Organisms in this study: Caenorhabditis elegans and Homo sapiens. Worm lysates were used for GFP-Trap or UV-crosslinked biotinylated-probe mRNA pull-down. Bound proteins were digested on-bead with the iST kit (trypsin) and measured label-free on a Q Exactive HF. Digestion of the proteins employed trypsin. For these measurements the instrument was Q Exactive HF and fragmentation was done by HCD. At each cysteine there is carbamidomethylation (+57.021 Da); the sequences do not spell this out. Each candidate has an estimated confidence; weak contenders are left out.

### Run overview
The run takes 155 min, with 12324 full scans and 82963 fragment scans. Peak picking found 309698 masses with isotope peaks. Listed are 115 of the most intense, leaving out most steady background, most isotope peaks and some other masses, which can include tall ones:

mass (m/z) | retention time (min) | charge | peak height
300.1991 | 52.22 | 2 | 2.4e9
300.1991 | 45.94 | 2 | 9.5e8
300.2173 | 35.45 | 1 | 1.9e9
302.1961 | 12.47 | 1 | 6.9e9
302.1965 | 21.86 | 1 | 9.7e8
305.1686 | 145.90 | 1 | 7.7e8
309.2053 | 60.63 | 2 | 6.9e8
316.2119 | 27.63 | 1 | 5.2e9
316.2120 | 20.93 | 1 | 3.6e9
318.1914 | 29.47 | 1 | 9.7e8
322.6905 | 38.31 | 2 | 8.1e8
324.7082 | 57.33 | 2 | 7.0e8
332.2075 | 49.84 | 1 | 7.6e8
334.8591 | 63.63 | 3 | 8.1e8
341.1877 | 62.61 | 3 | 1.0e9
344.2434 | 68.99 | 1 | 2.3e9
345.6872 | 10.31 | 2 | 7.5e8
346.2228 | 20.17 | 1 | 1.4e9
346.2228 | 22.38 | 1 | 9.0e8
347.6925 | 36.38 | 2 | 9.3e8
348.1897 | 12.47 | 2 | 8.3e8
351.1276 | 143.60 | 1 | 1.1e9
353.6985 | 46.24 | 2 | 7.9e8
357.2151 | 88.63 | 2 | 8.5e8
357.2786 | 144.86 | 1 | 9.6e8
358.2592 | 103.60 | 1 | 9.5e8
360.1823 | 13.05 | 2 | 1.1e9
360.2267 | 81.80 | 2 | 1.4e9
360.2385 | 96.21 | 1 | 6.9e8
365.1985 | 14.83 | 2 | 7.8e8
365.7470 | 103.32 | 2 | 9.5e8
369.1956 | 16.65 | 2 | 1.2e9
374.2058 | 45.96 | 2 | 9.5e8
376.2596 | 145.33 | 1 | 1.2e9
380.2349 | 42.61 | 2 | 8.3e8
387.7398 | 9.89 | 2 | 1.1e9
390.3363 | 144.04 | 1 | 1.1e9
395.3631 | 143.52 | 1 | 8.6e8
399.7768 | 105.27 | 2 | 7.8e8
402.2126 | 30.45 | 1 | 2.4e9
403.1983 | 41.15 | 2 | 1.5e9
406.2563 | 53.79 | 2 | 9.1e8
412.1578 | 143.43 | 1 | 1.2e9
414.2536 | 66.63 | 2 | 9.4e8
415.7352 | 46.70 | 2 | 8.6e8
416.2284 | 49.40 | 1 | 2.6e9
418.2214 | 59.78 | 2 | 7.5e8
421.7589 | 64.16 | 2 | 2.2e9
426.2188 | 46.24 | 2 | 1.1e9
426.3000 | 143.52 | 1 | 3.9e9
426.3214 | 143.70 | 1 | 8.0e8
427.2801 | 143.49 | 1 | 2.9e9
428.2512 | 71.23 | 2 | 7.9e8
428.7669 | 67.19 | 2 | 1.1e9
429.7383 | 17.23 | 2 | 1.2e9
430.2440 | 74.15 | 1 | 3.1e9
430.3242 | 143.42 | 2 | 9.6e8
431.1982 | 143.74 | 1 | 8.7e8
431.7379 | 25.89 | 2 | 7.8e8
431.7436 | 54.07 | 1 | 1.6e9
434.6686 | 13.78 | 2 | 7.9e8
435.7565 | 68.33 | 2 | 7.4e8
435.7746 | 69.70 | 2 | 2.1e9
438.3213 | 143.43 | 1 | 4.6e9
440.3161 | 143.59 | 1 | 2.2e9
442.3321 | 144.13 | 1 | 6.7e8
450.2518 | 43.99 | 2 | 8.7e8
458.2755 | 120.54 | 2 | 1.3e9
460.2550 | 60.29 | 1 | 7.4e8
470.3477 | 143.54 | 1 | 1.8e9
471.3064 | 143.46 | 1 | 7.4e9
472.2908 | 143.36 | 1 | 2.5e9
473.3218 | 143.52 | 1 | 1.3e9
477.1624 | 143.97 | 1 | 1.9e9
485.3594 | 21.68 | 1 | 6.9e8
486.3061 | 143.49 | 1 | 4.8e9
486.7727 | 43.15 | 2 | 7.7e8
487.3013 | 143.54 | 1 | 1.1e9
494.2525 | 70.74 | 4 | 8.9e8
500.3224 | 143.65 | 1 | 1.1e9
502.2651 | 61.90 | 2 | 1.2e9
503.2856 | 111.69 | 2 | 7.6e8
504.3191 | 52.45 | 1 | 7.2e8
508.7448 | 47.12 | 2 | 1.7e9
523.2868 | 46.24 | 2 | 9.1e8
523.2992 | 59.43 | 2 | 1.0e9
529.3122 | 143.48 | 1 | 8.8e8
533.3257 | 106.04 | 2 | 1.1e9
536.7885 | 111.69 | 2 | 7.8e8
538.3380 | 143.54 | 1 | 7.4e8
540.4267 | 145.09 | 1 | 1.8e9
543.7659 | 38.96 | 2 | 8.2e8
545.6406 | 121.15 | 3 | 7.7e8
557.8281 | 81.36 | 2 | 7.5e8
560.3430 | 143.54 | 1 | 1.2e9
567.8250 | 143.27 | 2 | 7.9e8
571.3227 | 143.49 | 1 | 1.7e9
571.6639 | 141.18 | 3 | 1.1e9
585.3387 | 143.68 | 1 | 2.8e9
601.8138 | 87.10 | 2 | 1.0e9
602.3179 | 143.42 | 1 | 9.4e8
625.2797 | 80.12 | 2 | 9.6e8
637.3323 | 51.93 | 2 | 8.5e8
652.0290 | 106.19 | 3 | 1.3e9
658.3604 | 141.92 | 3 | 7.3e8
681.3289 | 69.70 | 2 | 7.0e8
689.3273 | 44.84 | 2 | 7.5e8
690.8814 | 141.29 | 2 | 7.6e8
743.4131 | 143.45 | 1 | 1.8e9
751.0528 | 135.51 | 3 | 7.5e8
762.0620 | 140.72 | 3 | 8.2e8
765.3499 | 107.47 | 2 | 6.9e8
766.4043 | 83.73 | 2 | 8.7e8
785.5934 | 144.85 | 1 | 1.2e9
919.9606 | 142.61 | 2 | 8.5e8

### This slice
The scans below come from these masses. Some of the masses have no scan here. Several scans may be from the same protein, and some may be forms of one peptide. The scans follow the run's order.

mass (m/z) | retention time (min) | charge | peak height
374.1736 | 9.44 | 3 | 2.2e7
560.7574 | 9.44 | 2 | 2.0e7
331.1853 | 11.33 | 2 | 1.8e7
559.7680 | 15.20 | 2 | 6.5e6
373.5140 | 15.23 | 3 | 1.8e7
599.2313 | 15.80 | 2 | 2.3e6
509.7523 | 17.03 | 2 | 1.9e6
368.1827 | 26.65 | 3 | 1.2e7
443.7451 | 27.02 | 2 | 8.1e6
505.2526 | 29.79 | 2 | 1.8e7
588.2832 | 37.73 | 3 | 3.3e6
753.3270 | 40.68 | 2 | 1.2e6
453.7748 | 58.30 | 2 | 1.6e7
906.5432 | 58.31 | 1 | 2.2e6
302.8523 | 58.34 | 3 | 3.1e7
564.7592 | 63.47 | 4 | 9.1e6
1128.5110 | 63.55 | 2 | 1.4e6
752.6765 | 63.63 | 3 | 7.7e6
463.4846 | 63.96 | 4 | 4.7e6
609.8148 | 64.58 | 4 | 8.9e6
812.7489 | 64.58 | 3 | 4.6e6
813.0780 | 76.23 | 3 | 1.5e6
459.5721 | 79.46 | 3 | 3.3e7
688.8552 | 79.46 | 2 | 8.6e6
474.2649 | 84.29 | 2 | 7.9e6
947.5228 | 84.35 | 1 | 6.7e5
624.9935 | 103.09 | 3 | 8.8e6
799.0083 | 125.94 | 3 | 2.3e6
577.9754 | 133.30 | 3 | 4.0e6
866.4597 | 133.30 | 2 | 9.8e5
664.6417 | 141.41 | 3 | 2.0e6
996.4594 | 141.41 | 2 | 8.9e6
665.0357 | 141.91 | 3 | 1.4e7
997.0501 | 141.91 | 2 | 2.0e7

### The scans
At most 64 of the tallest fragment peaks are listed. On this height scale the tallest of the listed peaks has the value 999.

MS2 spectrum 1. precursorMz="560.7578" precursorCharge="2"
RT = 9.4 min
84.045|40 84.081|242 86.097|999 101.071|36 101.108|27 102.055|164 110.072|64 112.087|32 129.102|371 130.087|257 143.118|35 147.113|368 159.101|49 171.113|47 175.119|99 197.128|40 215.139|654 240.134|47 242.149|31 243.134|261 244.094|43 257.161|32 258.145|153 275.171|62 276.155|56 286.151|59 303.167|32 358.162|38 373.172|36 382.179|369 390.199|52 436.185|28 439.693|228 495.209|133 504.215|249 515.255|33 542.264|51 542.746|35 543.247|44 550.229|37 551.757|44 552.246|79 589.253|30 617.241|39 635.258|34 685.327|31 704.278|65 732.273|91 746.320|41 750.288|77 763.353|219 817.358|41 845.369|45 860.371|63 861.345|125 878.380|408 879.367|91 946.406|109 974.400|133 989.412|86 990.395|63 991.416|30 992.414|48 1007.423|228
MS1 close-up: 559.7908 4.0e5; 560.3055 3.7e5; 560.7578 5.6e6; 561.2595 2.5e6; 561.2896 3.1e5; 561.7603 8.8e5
Fragment matches: y1 (147.113); y2 (276.155); y3 (436.185); y4 (550.229); y6 (763.353); y6++ (382.179); y7 (878.380); y7++ (439.693); y8 (1007.423); y8++ (504.215); b2 (243.134); b3 (358.162); b6 (685.327); b8 (974.400); y1-H2O (129.102); y1-NH3 (130.087); y2-H2O (258.145); y6-NH3 (746.320); y6-H2O++ (373.172); y7-H2O (860.371); y7-NH3 (861.345); y8-H2O (989.412); y8-NH3 (990.395); y8-H2O++ (495.209); a2 (215.139); a8 (946.406); p-H2O++ (551.757); p-NH3++ (552.246); imm(E-H2O) (84.045); imm(K-NH3) (84.081); imm(L/I) (86.097); imm(K) (101.108); imm(E) (102.055); imm(R-NH3) (112.087)
Proposed peptide: LEDGRNCEK
Confidence in the match: very high
Source protein: Asparagine synthetase [glutamine-hydrolyzing] (asns-2, Q21463)

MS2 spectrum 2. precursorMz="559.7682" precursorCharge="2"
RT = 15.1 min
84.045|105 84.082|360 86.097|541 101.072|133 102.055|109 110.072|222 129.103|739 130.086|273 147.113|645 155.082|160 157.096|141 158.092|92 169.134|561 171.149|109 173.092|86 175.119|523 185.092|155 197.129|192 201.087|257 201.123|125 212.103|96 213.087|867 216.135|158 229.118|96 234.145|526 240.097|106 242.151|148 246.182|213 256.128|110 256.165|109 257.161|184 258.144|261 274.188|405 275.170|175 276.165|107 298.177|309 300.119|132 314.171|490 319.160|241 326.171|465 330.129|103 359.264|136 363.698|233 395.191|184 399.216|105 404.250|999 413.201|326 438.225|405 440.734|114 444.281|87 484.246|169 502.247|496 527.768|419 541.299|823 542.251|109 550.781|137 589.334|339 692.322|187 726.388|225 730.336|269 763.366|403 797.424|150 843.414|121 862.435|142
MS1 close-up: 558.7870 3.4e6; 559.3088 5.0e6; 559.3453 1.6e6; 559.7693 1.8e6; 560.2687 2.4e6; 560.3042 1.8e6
Fragment matches: y1 (175.119); y2 (274.188); y5 (589.334); y6 (726.388); y6++ (363.698); y7 (797.424); y7++ (399.216); y1-NH3 (158.092); y2-NH3 (257.161); b6-H2O++ (300.119); p-CH4SO++ (527.768); imm(E-H2O) (84.045); imm(E) (102.055); imm(H) (110.072)
Proposed peptide: SSM(+15.99)AHSVEVR
Confidence in the match: high
Source protein: Asparagine synthetase [glutamine-hydrolyzing] (asns-2, Q21463)

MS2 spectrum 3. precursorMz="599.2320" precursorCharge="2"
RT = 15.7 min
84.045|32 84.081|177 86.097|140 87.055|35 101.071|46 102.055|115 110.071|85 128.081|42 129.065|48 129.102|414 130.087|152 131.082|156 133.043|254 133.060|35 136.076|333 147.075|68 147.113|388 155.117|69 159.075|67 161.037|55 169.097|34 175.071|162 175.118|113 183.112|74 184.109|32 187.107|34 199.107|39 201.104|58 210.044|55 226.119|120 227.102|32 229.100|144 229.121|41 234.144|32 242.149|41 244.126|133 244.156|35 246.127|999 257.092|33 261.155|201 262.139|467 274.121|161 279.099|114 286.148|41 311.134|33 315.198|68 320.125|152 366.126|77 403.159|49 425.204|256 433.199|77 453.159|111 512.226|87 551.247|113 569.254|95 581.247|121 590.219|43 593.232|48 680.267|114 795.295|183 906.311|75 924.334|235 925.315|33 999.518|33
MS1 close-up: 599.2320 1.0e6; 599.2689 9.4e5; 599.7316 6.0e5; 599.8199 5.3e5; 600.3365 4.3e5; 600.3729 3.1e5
Fragment matches: y1 (147.113); y2 (261.155); y4 (433.199); y5 (593.232); y6 (680.267); y7 (795.295); y8 (924.334); b2 (274.121); b3 (403.159); y1-H2O (129.102); y1-NH3 (130.087); y2-NH3 (244.126); y8-H2O (906.311); a1 (133.043); a2 (246.127); p-H2O++ (590.219); imm(E-H2O) (84.045); imm(K-NH3) (84.081); imm(L/I) (86.097); imm(N) (87.055); imm(E) (102.055)
Proposed peptide: CLEDSCGDNK
Confidence in the match: very high
Source protein: Asparagine synthetase [glutamine-hydrolyzing] (asns-2, Q21463)

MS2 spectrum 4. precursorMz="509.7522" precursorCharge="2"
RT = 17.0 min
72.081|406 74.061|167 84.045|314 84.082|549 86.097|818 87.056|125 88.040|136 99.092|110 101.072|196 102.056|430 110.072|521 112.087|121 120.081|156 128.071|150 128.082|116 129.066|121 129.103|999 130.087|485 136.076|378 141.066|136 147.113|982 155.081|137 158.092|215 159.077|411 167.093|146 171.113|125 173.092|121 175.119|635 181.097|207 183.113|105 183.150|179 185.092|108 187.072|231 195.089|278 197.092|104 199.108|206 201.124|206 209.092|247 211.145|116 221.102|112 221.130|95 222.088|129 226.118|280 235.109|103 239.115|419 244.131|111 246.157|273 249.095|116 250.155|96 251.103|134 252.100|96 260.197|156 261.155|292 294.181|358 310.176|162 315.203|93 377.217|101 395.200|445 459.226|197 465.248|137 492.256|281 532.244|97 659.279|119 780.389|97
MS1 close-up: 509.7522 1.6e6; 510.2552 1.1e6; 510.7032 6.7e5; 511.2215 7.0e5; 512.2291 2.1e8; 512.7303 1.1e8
Fragment matches: y1 (147.113); y2 (261.155); y7 (780.389); y8++ (459.226); b2 (239.115); b6 (659.279); y1-H2O (129.103); y1-NH3 (130.087); y2-NH3 (244.131); b2-H2O (221.102); a1 (74.061); imm(V) (72.081); imm(K-NH3) (84.082); imm(N) (87.056); imm(D) (88.040); imm(H) (110.072); imm(F) (120.081)
Proposed peptide: THGDTFVNK
Confidence in the match: very high
Source protein: BCAS3 WD40 domain-containing protein (CELE_F56C9.10, A0A486WY26)

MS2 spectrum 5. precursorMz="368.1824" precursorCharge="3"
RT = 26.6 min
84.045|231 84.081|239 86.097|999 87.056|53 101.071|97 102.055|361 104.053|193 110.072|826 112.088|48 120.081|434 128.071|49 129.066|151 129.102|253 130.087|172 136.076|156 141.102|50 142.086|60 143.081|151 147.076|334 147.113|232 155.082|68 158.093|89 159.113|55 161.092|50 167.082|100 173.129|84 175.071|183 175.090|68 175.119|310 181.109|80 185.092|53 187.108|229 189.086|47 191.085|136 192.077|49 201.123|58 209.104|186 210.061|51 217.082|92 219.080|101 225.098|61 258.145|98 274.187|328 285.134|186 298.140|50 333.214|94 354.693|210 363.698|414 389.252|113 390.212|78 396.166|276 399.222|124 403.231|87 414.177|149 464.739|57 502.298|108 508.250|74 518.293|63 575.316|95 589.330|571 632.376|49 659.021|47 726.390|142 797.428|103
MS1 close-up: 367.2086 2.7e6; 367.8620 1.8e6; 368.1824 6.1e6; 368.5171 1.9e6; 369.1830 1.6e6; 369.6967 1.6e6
Compared with scan 2, the neutral mass is about 16.00 Da lighter. The peaks in common include that scan's y1, y2, y5, y6, y6++, y7 and y7++.
Fragment matches: y1 (175.119); y2 (274.187); y3 (403.231); y4 (502.298); y5 (589.330); y6 (726.390); y6++ (363.698); y7 (797.428); y7++ (399.222); y8++ (464.739); y9++ (508.250); b2 (175.071); y1-NH3 (158.093); y6-H2O++ (354.693); y7-H2O++ (390.212); a2 (147.076); imm(E-H2O) (84.045); imm(E) (102.055); imm(M) (104.053); imm(H) (110.072); imm(R-NH3) (112.088)
Proposed peptide: SSMAHSVEVR
Confidence in the match: very high
Source protein: Asparagine synthetase [glutamine-hydrolyzing] (asns-2, Q21463)

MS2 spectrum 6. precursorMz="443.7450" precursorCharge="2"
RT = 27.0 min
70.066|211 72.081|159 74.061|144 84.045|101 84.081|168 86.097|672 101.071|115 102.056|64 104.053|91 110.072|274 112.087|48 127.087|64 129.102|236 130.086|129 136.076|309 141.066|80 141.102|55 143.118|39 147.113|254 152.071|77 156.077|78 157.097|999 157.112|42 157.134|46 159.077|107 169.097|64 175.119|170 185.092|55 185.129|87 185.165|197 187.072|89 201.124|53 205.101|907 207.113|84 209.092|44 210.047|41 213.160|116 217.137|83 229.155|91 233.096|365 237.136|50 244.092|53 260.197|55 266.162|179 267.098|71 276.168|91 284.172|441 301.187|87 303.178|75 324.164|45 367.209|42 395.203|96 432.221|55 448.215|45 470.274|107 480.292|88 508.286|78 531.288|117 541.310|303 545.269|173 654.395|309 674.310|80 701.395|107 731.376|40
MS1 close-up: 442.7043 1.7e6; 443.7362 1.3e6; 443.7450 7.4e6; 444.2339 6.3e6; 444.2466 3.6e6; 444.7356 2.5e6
Fragment matches: y1 (147.113); y2 (284.172); y4 (470.274); y5 (541.310); y6 (654.395); b2 (233.096); y1-H2O (129.102); y1-NH3 (130.086); y2-H2O (266.162); a1 (74.061); a2 (205.101); internal AS-H2O (141.066); internal IA-CO (157.134); internal AS (159.077); internal IA (185.129); internal VH (237.136); internal SVH (324.164); internal ASVH (395.203); imm(V) (72.081); imm(K-NH3) (84.081); imm(L/I) (86.097); imm(M) (104.053); imm(H) (110.072)
Proposed peptide: TMIASVHK
Confidence in the match: very high
Source protein: Asparagine synthetase [glutamine-hydrolyzing] (asns-2, Q21463)

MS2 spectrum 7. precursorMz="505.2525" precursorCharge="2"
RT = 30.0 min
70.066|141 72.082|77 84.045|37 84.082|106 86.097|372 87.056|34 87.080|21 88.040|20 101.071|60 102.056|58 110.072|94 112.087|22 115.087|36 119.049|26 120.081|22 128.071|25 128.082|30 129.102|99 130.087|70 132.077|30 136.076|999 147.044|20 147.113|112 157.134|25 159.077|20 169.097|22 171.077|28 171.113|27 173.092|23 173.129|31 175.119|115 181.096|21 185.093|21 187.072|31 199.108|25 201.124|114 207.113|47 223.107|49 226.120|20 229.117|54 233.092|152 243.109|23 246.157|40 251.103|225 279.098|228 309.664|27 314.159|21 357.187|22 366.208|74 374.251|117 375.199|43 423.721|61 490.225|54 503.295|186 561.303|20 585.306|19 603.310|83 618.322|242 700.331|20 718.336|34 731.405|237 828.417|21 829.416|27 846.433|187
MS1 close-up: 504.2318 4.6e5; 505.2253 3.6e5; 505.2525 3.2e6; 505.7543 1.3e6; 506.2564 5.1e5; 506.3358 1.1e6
Fragment matches: y1 (147.113); y3 (374.251); y4 (503.295); y5 (618.322); y5++ (309.664); y6 (731.405); y6++ (366.208); y7 (846.433); y7++ (423.721); b2 (279.098); y1-H2O (129.102); y1-NH3 (130.087); y7-H2O (828.417); a2 (251.103); internal DL-CO (201.124); internal DL (229.117); internal EAR (357.187); imm(E-H2O) (84.045); imm(K-NH3) (84.082); imm(L/I) (86.097); imm(D) (88.040); imm(E) (102.056); imm(R-NH3) (112.087); imm(Y) (136.076)
Proposed peptide: YDLDEARK
Confidence in the match: very high
Source protein: Asparagine synthetase [glutamine-hydrolyzing] (asns-2, Q21463)

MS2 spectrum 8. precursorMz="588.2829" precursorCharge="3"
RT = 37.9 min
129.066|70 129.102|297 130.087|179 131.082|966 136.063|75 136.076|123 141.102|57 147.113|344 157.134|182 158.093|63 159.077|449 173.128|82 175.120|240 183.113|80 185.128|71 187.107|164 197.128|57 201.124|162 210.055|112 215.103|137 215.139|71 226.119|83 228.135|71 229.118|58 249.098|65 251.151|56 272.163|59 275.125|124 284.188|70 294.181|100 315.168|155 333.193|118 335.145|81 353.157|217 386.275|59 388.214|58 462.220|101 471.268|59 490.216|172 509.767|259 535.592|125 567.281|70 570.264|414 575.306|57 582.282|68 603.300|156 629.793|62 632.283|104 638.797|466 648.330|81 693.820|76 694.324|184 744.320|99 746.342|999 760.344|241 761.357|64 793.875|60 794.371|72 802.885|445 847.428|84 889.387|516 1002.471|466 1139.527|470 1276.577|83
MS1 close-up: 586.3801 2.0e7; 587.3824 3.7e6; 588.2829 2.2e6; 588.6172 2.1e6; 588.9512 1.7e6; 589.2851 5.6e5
Fragment matches: y3 (315.168); y4 (471.268); y6 (760.344); y7 (889.387); y8 (1002.471); y9 (1139.527); y9++ (570.264); y10 (1276.577); y10++ (638.797); y12++ (746.342); y13++ (802.885); y13+++ (535.592); b2 (159.077); b3 (272.163); y10-H2O++ (629.793); y11-H2O++ (693.820); y13-H2O++ (793.875); y13-NH3++ (794.371); a2 (131.082); p-H2O+++ (582.282); internal AI-CO (157.134); internal IS-CO (173.128); internal IS-H2O (183.113); internal AI (185.128); internal IS (201.124); internal PQ (226.119); internal HI (251.151); internal HH (275.125); internal SQH-H2O (335.145); internal SQH (353.157); internal SQHH (490.216)
Proposed peptide: SAISQHHIEQ(+0.98)CRPQA
Confidence in the match: moderate
Could also be: SAISQHHIEQCRPQ(+0.98)A [very low]
The doubt is over which residue is modified.
Source protein: Asparagine synthetase [glutamine-hydrolyzing] (asns-2, Q21463)

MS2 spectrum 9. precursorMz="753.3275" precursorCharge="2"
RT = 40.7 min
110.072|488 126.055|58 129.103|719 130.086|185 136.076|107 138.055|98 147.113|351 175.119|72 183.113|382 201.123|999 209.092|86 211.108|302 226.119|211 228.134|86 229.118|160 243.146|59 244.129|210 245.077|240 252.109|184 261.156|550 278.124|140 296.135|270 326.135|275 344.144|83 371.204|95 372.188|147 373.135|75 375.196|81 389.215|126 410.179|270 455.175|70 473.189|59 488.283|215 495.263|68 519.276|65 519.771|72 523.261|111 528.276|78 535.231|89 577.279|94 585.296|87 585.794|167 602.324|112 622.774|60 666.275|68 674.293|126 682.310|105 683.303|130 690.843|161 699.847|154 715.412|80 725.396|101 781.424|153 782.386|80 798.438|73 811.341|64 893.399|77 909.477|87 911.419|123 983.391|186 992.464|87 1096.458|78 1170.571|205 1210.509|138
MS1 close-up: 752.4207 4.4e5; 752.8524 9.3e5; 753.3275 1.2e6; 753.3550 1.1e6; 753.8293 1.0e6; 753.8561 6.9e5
Fragment matches: y1 (147.113); y2 (261.156); y3 (375.196); y4 (535.231); y6 (811.341); y8 (983.391); y10 (1210.509); y11++ (674.293); b3 (296.135); b4 (410.179); b5 (523.261); y1-H2O (129.103); y1-NH3 (130.086); y2-H2O (243.146); y2-NH3 (244.129); y7-NH3++ (455.175); b3-H2O (278.124); imm(H) (110.072)
Proposed peptide: SAHNIGDEFCNNK
Confidence in the match: very high
Source protein: Asparagine synthetase [glutamine-hydrolyzing] (asns-2, Q21463)

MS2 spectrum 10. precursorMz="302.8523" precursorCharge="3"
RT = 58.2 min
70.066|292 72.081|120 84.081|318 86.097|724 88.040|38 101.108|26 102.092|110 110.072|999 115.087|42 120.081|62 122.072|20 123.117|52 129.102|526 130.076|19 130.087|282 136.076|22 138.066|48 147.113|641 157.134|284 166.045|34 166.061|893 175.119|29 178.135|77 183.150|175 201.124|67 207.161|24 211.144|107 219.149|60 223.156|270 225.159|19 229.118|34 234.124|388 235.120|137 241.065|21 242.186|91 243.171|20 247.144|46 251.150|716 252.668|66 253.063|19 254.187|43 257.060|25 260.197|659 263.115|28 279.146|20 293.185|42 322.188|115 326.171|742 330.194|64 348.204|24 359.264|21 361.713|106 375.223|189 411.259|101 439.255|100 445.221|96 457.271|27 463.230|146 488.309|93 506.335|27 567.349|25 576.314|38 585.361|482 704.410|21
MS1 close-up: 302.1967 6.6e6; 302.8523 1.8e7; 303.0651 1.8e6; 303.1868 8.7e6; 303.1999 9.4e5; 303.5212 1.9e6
Fragment matches: y1 (147.113); y2 (260.197); y3 (375.223); y4 (488.309); y5 (585.361); y5++ (293.185); y6++ (361.713); b3 (322.188); y1-H2O (129.102); y1-NH3 (130.087); y2-H2O (242.186); y2-NH3 (243.171); y5-H2O (567.349); y6-H2O (704.410); a2 (157.134); internal PL-CO (183.150); internal LD-CO (201.124); internal PL (211.144); internal IH-CO (223.156); internal LD (229.118); internal HP (235.120); internal IH (251.150); internal PLD (326.171); internal IHP (348.204); internal PLDL (439.255); internal HPLD (463.230); imm(P) (70.066); imm(K-NH3) (84.081); imm(L/I) (86.097); imm(D) (88.040); imm(K) (101.108); imm(H) (110.072)
Proposed peptide: AIHPLDLK
Confidence in the match: very high
Source protein: Asparagine synthetase [glutamine-hydrolyzing] (asns-2, Q21463)

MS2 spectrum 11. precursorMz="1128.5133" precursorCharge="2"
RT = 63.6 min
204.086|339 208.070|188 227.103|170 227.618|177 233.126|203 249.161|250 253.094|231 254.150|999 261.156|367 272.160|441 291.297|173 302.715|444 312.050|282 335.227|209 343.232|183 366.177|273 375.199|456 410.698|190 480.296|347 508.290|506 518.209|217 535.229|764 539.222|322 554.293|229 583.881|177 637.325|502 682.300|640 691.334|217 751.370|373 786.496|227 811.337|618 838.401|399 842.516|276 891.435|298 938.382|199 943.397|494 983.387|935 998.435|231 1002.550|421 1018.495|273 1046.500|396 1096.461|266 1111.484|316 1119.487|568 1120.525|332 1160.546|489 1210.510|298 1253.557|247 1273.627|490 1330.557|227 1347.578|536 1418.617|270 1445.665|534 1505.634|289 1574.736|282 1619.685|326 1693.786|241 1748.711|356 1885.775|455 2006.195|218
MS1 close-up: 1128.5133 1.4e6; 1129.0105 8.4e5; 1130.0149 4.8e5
Against scan 9, the neutral mass is about 750.37 Da heavier. The peaks in common include scan 9's y2, y3, y4, y6, y8 and y10. Moved by the same mass: scan 9's b3 to 1046.500 (b10 here), b4 to 1160.546 (b11 here), b5 to 1273.627 (b12 here).
Fragment matches: y2 (261.156); y3 (375.199); y4 (535.229); y5 (682.300); y6 (811.337); y8 (983.387); y9 (1096.461); y10 (1210.510); y11 (1347.578); y12 (1418.617); y13 (1505.634); y14 (1619.685); y15 (1748.711); y16 (1885.775); y16++ (943.397); b3 (272.160); b5 (508.290); b6 (637.325); b7 (751.370); b8 (838.401); b10 (1046.500); b11 (1160.546); b12 (1273.627); b14 (1445.665); b15 (1574.736); b18++ (998.435); y4-NH3 (518.209); y11-NH3 (1330.557); b3-H2O (254.150); b9-H2O (891.435); a5 (480.296); p-H2O++ (1119.487); internal VHE (366.177)
Proposed peptide: ASLVHENSAHNIGDEFCNNK
Confidence in the match: very high
Source protein: Asparagine synthetase [glutamine-hydrolyzing] (asns-2, Q21463)

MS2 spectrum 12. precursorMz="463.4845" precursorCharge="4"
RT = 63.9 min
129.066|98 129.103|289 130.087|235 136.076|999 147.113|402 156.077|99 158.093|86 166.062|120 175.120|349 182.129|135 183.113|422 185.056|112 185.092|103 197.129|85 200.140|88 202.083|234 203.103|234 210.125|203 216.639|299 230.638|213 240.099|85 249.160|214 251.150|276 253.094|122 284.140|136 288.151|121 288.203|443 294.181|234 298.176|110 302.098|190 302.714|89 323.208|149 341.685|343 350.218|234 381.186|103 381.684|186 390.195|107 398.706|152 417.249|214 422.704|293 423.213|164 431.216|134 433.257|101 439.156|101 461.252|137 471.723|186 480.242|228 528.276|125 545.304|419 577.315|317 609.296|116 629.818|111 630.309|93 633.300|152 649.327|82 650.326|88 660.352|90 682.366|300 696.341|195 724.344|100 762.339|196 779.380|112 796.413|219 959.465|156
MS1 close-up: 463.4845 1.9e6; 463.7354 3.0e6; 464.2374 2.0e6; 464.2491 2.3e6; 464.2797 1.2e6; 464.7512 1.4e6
Fragment matches: y1 (175.120); y2 (288.203); y3 (417.249); y4 (545.304); y5 (682.366); y5++ (341.685); y6 (796.413); y6++ (398.706); y7 (959.465); y7++ (480.242); y10++ (629.818); b6 (650.326); b7 (779.380); b7++ (390.195); y1-NH3 (158.093); y4-NH3 (528.276); y7-NH3++ (471.723); b2-H2O (210.125); b3-H2O (323.208); b4-NH3 (461.252); b4-H2O++ (230.638); b5-H2O++ (288.151); b6-NH3 (633.300); b7-NH3 (762.339); b7-H2O++ (381.186); a2 (200.140); internal IH (251.150); internal HN(+0.98) (253.094); internal N(+0.98)GE (302.098); internal VIH (350.218); internal HN(+0.98)GE (439.156); imm(Y) (136.076)
Proposed peptide: QVIHN(+0.98)GEIYNHQELR
Confidence in the match: high
Source protein: Asparagine synthetase [glutamine-hydrolyzing] (asns-2, Q21463)

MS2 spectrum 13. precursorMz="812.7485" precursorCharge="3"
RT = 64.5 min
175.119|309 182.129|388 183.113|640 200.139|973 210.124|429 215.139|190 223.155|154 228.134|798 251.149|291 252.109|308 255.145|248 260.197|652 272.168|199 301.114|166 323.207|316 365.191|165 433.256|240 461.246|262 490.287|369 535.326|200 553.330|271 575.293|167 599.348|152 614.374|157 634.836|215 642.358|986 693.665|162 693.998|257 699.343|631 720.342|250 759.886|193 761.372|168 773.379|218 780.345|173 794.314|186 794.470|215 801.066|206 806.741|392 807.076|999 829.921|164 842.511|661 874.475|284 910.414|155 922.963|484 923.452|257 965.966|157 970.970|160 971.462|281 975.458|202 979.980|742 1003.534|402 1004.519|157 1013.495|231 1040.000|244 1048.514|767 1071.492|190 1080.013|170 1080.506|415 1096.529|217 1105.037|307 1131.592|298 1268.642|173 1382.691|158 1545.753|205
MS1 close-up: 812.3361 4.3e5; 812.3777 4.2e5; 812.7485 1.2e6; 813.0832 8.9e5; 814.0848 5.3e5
Fragment matches: y2 (260.197); y4 (490.287); y8 (1003.534); y9 (1131.592); y10 (1268.642); y10++ (634.836); y11 (1382.691); y12 (1545.753); y12++ (773.379); y13++ (829.921); y15++ (922.963); y16++ (979.980); y17++ (1048.514); y17+++ (699.343); y18++ (1105.037); b2 (228.134); y16-H2O++ (970.970); y16-NH3++ (971.462); y17-NH3++ (1040.000); y18-NH3++ (1096.529); b2-H2O (210.124); b3-H2O (323.207); b4-NH3 (461.246); b5-NH3 (575.293); b7-NH3 (761.372); b18-H2O++ (1080.013); b18-NH3++ (1080.506); a2 (200.139); p-H2O+++ (806.741); p-NH3+++ (807.076); internal IH-CO (223.155); internal IH (251.149); internal HN (252.109); internal NGE (301.114); internal IHN (365.191)
Proposed peptide: QVIHNGEIYNHQELRDTELK
Confidence in the match: very high
Source protein: Asparagine synthetase [glutamine-hydrolyzing] (asns-2, Q21463)

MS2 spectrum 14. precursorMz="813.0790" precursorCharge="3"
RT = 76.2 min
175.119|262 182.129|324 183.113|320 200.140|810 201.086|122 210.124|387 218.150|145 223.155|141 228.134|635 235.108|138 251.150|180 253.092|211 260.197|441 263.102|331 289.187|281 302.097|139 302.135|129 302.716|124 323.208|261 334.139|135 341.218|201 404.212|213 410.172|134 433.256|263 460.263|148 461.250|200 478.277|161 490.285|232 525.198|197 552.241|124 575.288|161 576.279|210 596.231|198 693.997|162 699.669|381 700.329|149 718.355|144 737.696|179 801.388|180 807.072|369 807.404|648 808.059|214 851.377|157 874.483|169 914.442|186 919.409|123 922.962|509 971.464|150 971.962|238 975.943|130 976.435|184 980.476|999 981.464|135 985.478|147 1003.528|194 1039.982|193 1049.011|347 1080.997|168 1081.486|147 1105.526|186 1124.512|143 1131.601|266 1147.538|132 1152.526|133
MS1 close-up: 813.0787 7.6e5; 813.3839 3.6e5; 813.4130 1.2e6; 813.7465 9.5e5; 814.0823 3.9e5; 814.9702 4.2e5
Compared with scan 13, this peptide measures about 0.99 Da heavier. The peaks in common include scan 13's b2, y2, y4, y8, y9 and y15++. Moved by the same mass, divided by the ion's charge: scan 13's y16++ to 980.476, y17++ to 1049.011, y17+++ to 699.669, y18++ to 1105.526.
Fragment matches: y2 (260.197); y4 (490.285); y7 (874.483); y8 (1003.528); y9 (1131.601); y15++ (922.962); y16++ (980.476); y17++ (1049.011); y17+++ (699.669); y18++ (1105.526); b2 (228.134); b3 (341.218); b4 (478.277); y15-NH3++ (914.442); y16-H2O++ (971.464); y16-NH3++ (971.962); y17-H2O++ (1039.982); b2-H2O (210.124); b3-H2O (323.208); b4-H2O (460.263); b4-NH3 (461.250); b5-H2O (575.288); b5-NH3 (576.279); b10-NH3 (1152.526); b18-NH3++ (1080.997); a2 (200.140); p-H2O+++ (807.072); p-NH3+++ (807.404); internal IH-CO (223.155); internal IH (251.150); internal HN(+0.98) (253.092); internal N(+0.98)GE (302.097)
Proposed peptide: QVIHN(+0.98)GEIYNHQELRDTELK
Confidence in the match: high
Source protein: Asparagine synthetase [glutamine-hydrolyzing] (asns-2, Q21463)

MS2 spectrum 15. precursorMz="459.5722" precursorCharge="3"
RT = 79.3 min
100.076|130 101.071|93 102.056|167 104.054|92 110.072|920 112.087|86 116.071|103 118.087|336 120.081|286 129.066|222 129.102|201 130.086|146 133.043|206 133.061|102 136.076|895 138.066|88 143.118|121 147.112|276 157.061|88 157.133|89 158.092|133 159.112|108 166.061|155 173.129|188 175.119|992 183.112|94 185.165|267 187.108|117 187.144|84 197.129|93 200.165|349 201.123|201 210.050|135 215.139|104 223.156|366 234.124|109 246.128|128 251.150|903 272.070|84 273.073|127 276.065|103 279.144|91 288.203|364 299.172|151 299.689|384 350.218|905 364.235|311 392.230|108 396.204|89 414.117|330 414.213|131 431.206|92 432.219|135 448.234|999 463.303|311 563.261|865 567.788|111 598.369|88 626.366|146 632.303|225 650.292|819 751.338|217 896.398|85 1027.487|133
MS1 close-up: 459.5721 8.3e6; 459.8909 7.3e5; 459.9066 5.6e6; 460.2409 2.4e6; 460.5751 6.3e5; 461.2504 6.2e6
Fragment matches: y1 (175.119); y2 (288.203); y3 (448.234); y4 (563.261); y5 (650.292); y6 (751.338); y8 (1027.487); b3 (350.218); b4 (463.303); b5 (626.366); y1-NH3 (158.092); y3-NH3 (431.206); y7-H2O (896.398); a2 (185.165); a5 (598.369); internal LH-CO (223.156); internal LH (251.150); internal DC (276.065); internal LHL (364.235); internal HLY (414.213); imm(H) (110.072); imm(R-NH3) (112.087); imm(C(cam)) (133.043); imm(Y) (136.076)
Proposed peptide: VLHLYTSDCLR
Confidence in the match: very high
Source protein: Asparagine synthetase [glutamine-hydrolyzing] (asns-2, Q21463)

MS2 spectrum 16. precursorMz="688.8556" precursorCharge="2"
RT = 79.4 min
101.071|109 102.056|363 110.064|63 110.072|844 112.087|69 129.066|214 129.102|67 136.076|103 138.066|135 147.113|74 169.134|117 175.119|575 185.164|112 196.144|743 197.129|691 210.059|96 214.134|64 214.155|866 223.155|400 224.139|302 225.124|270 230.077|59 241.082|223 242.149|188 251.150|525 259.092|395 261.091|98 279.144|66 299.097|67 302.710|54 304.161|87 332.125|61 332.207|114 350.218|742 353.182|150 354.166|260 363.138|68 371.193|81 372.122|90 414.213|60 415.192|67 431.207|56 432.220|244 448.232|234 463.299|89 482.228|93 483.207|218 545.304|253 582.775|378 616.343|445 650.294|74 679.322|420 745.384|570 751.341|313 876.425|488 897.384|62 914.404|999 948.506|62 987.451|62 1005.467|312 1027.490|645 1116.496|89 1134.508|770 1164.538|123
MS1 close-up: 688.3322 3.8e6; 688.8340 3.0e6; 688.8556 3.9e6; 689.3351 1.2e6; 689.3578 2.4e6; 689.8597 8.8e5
The same neutral mass as scan 15, at another charge and at about the same time. Shared peaks include scan 15's b3, b4, y1, y3, y5, y6 and y8.
Fragment matches: y1 (175.119); y3 (448.232); y5 (650.294); y6 (751.341); y7 (914.404); y8 (1027.490); y9 (1164.538); y9++ (582.775); b3 (350.218); b4 (463.299); y3-NH3 (431.207); y7-NH3 (897.384); b3-H2O (332.207); a2 (185.164); internal HLY (414.213); imm(H) (110.072); imm(R-NH3) (112.087); imm(Y) (136.076)
Proposed peptide: VLHLYTSDCLR
Confidence in the match: very high
Source protein: Asparagine synthetase [glutamine-hydrolyzing] (asns-2, Q21463)
Apparently also in the isolation window: QIEEMEALQER/2 at m/z 688.33, with b2 (242.149); y2 (304.161); b3 (371.193); y3 (432.220); y4 (545.304); y5 (616.343); y6 (745.384); y7 (876.425); y8 (1005.467); y9 (1134.508)

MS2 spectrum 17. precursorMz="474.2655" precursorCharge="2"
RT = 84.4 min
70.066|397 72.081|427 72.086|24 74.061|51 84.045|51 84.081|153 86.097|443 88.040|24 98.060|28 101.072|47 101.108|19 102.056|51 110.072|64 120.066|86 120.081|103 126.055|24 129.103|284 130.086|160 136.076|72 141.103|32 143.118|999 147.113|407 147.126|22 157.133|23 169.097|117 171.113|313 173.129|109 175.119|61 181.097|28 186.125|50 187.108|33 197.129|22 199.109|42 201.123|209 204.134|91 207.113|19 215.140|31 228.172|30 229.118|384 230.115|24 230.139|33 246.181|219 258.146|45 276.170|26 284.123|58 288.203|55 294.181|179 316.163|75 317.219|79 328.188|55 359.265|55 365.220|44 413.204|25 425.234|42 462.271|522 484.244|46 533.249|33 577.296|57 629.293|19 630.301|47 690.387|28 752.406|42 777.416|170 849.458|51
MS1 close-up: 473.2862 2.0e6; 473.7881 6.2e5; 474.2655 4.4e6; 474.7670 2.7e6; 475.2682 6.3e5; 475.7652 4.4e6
Fragment matches: y1 (147.113); y2 (294.181); y3 (365.220); y4 (462.271); y5 (577.296); y6 (690.387); y7 (777.416); b2 (171.113); b3 (258.146); y1-H2O (129.103); y1-NH3 (130.086); y2-H2O (276.170); a2 (143.118); internal PA-CO (141.103); internal PA (169.097); internal SL-CO (173.129); internal VS (187.108); internal SL (201.123); internal LD (229.118); internal DPA (284.123); internal PAF (316.163); internal SLDP (413.204); imm(P) (70.066); imm(V) (72.081); imm(K-NH3) (84.081); imm(L/I) (86.097); imm(D) (88.040); imm(K) (101.108); imm(F) (120.081)
Proposed peptide: AVSLDPAFK
Confidence in the match: very high
Source protein: Asparagine synthetase [glutamine-hydrolyzing] (asns-2, Q21463)

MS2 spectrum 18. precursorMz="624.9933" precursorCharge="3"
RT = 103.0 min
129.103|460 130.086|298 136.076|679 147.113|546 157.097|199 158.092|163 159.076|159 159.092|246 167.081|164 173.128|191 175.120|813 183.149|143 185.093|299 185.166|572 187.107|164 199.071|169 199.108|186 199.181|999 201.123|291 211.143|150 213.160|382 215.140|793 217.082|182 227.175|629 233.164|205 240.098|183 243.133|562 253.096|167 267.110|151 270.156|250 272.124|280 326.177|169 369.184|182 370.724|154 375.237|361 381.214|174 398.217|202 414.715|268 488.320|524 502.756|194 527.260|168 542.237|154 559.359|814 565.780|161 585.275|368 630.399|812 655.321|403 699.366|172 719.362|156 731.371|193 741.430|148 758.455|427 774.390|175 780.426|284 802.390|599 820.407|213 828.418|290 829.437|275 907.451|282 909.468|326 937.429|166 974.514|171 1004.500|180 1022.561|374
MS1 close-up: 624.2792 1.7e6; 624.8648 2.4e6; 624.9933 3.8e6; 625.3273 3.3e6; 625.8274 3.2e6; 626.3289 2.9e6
Fragment matches: y1 (175.120); y3 (375.237); y4 (488.320); y5 (559.359); y6 (630.399); y7 (758.455); y9 (974.514); b3 (398.217); b4 (527.260); b5 (655.321); b6 (802.390); y1-NH3 (158.092); y7-NH3 (741.430); y7-H2O++ (370.724); a2 (233.164); a6 (774.390); internal FHEQ (542.237)
Proposed peptide: IFHEQFPSEQAALTVR
Confidence in the match: very high
Source protein: Asparagine synthetase [glutamine-hydrolyzing] (asns-2, Q21463)

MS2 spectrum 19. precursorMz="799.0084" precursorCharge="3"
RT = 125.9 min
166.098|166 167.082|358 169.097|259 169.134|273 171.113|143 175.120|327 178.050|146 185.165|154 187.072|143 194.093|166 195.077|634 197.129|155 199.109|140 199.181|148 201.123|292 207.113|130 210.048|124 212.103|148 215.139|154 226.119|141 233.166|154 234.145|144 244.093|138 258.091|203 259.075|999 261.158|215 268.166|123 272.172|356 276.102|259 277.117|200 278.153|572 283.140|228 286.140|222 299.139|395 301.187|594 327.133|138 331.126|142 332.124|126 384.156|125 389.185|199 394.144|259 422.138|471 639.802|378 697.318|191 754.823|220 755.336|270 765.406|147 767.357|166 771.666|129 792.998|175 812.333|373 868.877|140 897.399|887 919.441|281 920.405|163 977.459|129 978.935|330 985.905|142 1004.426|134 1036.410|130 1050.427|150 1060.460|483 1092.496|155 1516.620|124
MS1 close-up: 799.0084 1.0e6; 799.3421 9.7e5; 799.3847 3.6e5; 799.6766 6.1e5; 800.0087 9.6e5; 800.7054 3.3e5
Fragment matches: y2 (278.153); y6 (755.336); y10++ (639.802); y11++ (697.318); y12++ (754.823); y13++ (812.333); y14++ (868.877); y15++ (897.399); y16++ (978.935); y17++ (1060.460); b2 (276.102); y3-H2O (389.185); b2-CH4SO (212.103); b2-H2O (258.091); b2-NH3 (259.075); b3-NH3 (422.138); b16-H2O++ (985.905); b17-H2O++ (1050.427); p-H2O+++ (792.998); internal GI (171.113); internal NE (244.093); internal GID (286.140); internal YY-CO (299.139); internal YY (327.133); internal SNE (331.126); internal YYG (384.156)
Proposed peptide: QM(+15.99)YYGIDDDGRYFFSNEMK
Confidence in the match: very high
Source protein: Asparagine synthetase [glutamine-hydrolyzing] (asns-2, Q21463)

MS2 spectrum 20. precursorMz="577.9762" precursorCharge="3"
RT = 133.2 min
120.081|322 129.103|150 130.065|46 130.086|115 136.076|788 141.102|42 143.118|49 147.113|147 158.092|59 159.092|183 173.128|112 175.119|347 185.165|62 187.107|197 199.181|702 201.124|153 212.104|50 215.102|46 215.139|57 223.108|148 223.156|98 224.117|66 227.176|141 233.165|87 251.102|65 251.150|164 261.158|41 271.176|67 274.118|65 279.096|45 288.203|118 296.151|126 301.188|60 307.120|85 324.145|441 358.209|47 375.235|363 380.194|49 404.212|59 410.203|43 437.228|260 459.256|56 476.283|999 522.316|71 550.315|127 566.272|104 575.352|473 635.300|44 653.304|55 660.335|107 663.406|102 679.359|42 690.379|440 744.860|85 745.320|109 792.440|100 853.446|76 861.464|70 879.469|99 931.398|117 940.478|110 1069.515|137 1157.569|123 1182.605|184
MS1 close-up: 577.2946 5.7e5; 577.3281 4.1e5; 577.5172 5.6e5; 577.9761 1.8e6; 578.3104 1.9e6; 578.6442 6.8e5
Fragment matches: y1 (175.119); y2 (288.203); y3 (375.235); y4 (476.283); y5 (575.352); y6 (690.379); y7 (853.446); y8 (940.478); y9 (1069.515); y10 (1182.605); y11++ (660.335); b2 (227.176); b4 (550.315); b5 (663.406); b6 (792.440); b7 (879.469); b9 (1157.569); y1-NH3 (158.092); y2-NH3 (271.176); y3-NH3 (358.209); y4-NH3 (459.256); y12-NH3++ (744.860); b7-H2O (861.464); a2 (199.181); a4 (522.316); internal VT-CO (173.128); internal DV-CO (187.107); internal VT (201.124); internal DV (215.102); internal SY-CO (223.108); internal HL-CO (223.156); internal SY (251.102); internal HL (251.150); internal YD (279.096); internal WH-CO (296.151); internal WH (324.145); internal HLE (380.194); internal IWH (437.228); internal WHLE (566.272); imm(Y) (136.076); imm(W) (159.092)
Proposed peptide: LIWHLESYDVTSIR
Confidence in the match: very high
Source protein: Asparagine synthetase [glutamine-hydrolyzing] (asns-2, Q21463)

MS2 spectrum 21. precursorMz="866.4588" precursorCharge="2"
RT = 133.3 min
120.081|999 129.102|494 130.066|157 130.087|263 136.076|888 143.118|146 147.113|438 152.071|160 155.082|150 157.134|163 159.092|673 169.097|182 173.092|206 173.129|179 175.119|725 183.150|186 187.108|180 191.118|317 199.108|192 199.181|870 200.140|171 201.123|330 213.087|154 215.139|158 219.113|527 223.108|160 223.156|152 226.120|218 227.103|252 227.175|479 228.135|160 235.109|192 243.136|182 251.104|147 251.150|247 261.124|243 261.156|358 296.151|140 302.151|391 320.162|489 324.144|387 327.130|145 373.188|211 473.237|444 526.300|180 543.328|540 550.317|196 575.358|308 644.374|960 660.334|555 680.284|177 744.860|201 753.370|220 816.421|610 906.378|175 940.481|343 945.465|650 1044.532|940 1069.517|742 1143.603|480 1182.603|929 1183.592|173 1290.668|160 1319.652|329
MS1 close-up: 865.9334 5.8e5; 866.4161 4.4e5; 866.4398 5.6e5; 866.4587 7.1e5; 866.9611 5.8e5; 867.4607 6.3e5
The same neutral mass as scan 20, at another charge and at about the same time. Shared peaks include scan 20's b2, b4, y1, y5, y8, y9, y10 and y11++.
Fragment matches: y1 (175.119); y5 (575.358); y8 (940.481); y9 (1069.517); y10 (1182.603); y11 (1319.652); y11++ (660.334); y12++ (753.370); b2 (227.175); b4 (550.317); y12-NH3++ (744.860); a2 (199.181); imm(Y) (136.076); imm(W) (159.092)
Proposed peptide: LIWHLESYDVTSIR
Confidence in the match: very high
Source protein: Asparagine synthetase [glutamine-hydrolyzing] (asns-2, Q21463)

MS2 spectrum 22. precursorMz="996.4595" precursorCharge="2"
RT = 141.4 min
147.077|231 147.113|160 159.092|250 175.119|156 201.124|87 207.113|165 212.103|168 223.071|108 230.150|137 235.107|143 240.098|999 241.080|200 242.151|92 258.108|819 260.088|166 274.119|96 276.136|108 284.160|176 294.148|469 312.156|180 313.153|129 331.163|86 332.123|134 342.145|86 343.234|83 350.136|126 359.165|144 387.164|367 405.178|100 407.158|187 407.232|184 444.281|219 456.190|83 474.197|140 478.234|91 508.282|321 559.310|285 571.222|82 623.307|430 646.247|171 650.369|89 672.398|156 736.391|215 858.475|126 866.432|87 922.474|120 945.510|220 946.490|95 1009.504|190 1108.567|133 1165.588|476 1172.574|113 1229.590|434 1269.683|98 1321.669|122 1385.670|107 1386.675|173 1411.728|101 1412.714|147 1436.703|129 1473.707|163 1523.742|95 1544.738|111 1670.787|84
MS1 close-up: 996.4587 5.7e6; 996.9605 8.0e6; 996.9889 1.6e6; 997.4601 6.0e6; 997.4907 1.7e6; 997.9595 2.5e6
Fragment matches: y1 (147.113); y2 (294.148); y3 (407.232); y4 (508.282); y5 (623.307); y6 (736.391); y7 (922.474); y8 (1009.504); y9 (1172.574); y10 (1229.590); y12 (1385.670); b2 (258.108); b3 (405.178); y2-CH4SO (230.150); y2-H2O (276.136); y3-CH4SO (343.234); y4-CH4SO (444.281); y5-CH4SO (559.310); y7-CH4SO (858.475); y8-CH4SO (945.510); y9-CH4SO (1108.567); y10-CH4SO (1165.588); y13-CH4SO (1436.703); y14-CH4SO (1523.742); b2-H2O (240.098); b2-NH3 (241.080); b3-H2O (387.164); b4-H2O (474.197); b6-H2O (646.247); internal FS-CO (207.113); internal FS (235.107); internal SDG (260.088); internal SW (274.119); internal FSD-H2O (332.123); internal FSD (350.136); internal FSDG (407.158); imm(W) (159.092); y12 13C (1386.675)
Proposed peptide: EQFSDGVGYSWIDTLM(+15.99)K
Confidence in the match: very high
Source protein: Asparagine synthetase [glutamine-hydrolyzing] (asns-2, Q21463)

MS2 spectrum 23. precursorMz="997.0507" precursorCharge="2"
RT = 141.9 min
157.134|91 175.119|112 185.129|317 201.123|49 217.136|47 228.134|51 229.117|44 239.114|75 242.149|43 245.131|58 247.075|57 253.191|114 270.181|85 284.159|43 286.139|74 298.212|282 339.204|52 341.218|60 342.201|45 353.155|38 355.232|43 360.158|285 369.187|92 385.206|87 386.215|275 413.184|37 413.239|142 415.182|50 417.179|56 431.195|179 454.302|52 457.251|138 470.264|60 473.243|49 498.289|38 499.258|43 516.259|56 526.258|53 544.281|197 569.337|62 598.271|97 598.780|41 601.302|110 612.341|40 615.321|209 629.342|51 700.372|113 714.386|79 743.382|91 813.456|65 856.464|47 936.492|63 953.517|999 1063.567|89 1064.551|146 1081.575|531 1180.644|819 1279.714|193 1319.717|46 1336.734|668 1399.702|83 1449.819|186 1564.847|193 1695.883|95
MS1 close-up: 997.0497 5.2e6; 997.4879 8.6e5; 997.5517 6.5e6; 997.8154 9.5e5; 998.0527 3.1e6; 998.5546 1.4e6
Fragment matches: y1 (175.119); y3 (386.215); y4 (457.251); y6 (615.321); y7 (743.382); y8 (856.464); y9 (953.517); y10 (1081.575); y11 (1180.644); y12 (1279.714); y13 (1336.734); y14 (1449.819); y15 (1564.847); y16 (1695.883); b2 (185.129); b3 (298.212); b5 (544.281); b7 (714.386); b8 (813.456); y3-NH3 (369.187); y9-NH3 (936.492); y10-H2O (1063.567); y10-NH3 (1064.551); y13-NH3 (1319.717); a2 (157.134); internal DL-CO (201.123); internal IM-CO (217.136); internal VQ (228.134); internal DL (229.117); internal LQ (242.149); internal IM (245.131); internal MD (247.075); internal LGV (270.181); internal DLG (286.139); internal QPL (339.204); internal IMD (360.158); internal DLGV (385.206); internal MDLG (417.179); internal AIMD (431.195); internal IMDL (473.243)
Proposed peptide: LAIMDLGVVQPLQGTAPNR
Confidence in the match: very high
Source protein: Asparagine synthetase [glutamine-hydrolyzing] (asns-2, Q21463)

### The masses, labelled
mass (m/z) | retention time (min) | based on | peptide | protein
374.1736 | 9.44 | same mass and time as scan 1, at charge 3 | LEDGRNCEK | asns-2
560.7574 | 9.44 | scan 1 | LEDGRNCEK | asns-2
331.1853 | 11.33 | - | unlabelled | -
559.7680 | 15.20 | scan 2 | SSM(+15.99)AHSVEVR | asns-2
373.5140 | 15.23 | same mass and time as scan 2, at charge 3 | SSM(+15.99)AHSVEVR | asns-2
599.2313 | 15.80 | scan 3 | CLEDSCGDNK | asns-2
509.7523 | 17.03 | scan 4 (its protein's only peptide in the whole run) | THGDTFVNK | BCAS3 WD40 domain-containing protein (A0A486WY26) (rests on one peptide)
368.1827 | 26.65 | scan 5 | SSMAHSVEVR | asns-2
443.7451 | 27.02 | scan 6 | TMIASVHK | asns-2
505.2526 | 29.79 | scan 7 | YDLDEARK | asns-2
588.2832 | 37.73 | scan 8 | SAISQHHIEQ(+0.98)CRPQA (site uncertain) | asns-2
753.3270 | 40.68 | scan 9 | SAHNIGDEFCNNK | asns-2
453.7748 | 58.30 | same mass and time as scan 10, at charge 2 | AIHPLDLK | asns-2
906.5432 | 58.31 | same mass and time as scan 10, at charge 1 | AIHPLDLK | asns-2
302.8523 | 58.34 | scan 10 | AIHPLDLK | asns-2
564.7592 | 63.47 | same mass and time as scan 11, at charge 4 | ASLVHENSAHNIGDEFCNNK | asns-2
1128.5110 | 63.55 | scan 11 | ASLVHENSAHNIGDEFCNNK | asns-2
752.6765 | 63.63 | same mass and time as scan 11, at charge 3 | ASLVHENSAHNIGDEFCNNK | asns-2
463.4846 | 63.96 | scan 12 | QVIHN(+0.98)GEIYNHQELR | asns-2
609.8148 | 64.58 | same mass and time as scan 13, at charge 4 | QVIHNGEIYNHQELRDTELK | asns-2
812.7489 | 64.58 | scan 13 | QVIHNGEIYNHQELRDTELK | asns-2
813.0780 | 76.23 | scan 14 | QVIHN(+0.98)GEIYNHQELRDTELK | asns-2
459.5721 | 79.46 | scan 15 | VLHLYTSDCLR | asns-2
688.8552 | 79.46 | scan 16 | VLHLYTSDCLR | asns-2
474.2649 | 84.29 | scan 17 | AVSLDPAFK | asns-2
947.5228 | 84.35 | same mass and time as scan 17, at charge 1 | AVSLDPAFK | asns-2
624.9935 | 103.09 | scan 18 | IFHEQFPSEQAALTVR | asns-2
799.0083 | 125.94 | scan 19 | QM(+15.99)YYGIDDDGRYFFSNEMK | asns-2
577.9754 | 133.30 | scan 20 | LIWHLESYDVTSIR | asns-2
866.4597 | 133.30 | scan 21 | LIWHLESYDVTSIR | asns-2
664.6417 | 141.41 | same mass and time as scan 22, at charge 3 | EQFSDGVGYSWIDTLM(+15.99)K | asns-2
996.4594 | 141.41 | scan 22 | EQFSDGVGYSWIDTLM(+15.99)K | asns-2
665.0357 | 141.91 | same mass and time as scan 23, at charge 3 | LAIMDLGVVQPLQGTAPNR | asns-2
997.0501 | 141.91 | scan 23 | LAIMDLGVVQPLQGTAPNR | asns-2

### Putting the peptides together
- Scans 1, 2, 3, 5, 6, 7, 8, 9, 10, 11, 12, 13, 14, 15, 16, 17, 18, 19, 20, 21, 22 and 23: 18 peptides of Asparagine synthetase [glutamine-hydrolyzing] (asns-2, Q21463). These scans cover residues 18-25, 55-93, 147-175, 205-212, 217-224, 305-318, 371-381, 385-394, 406-414, 419-427, 452-468, 502-517 and 533-567 of its 567 residues.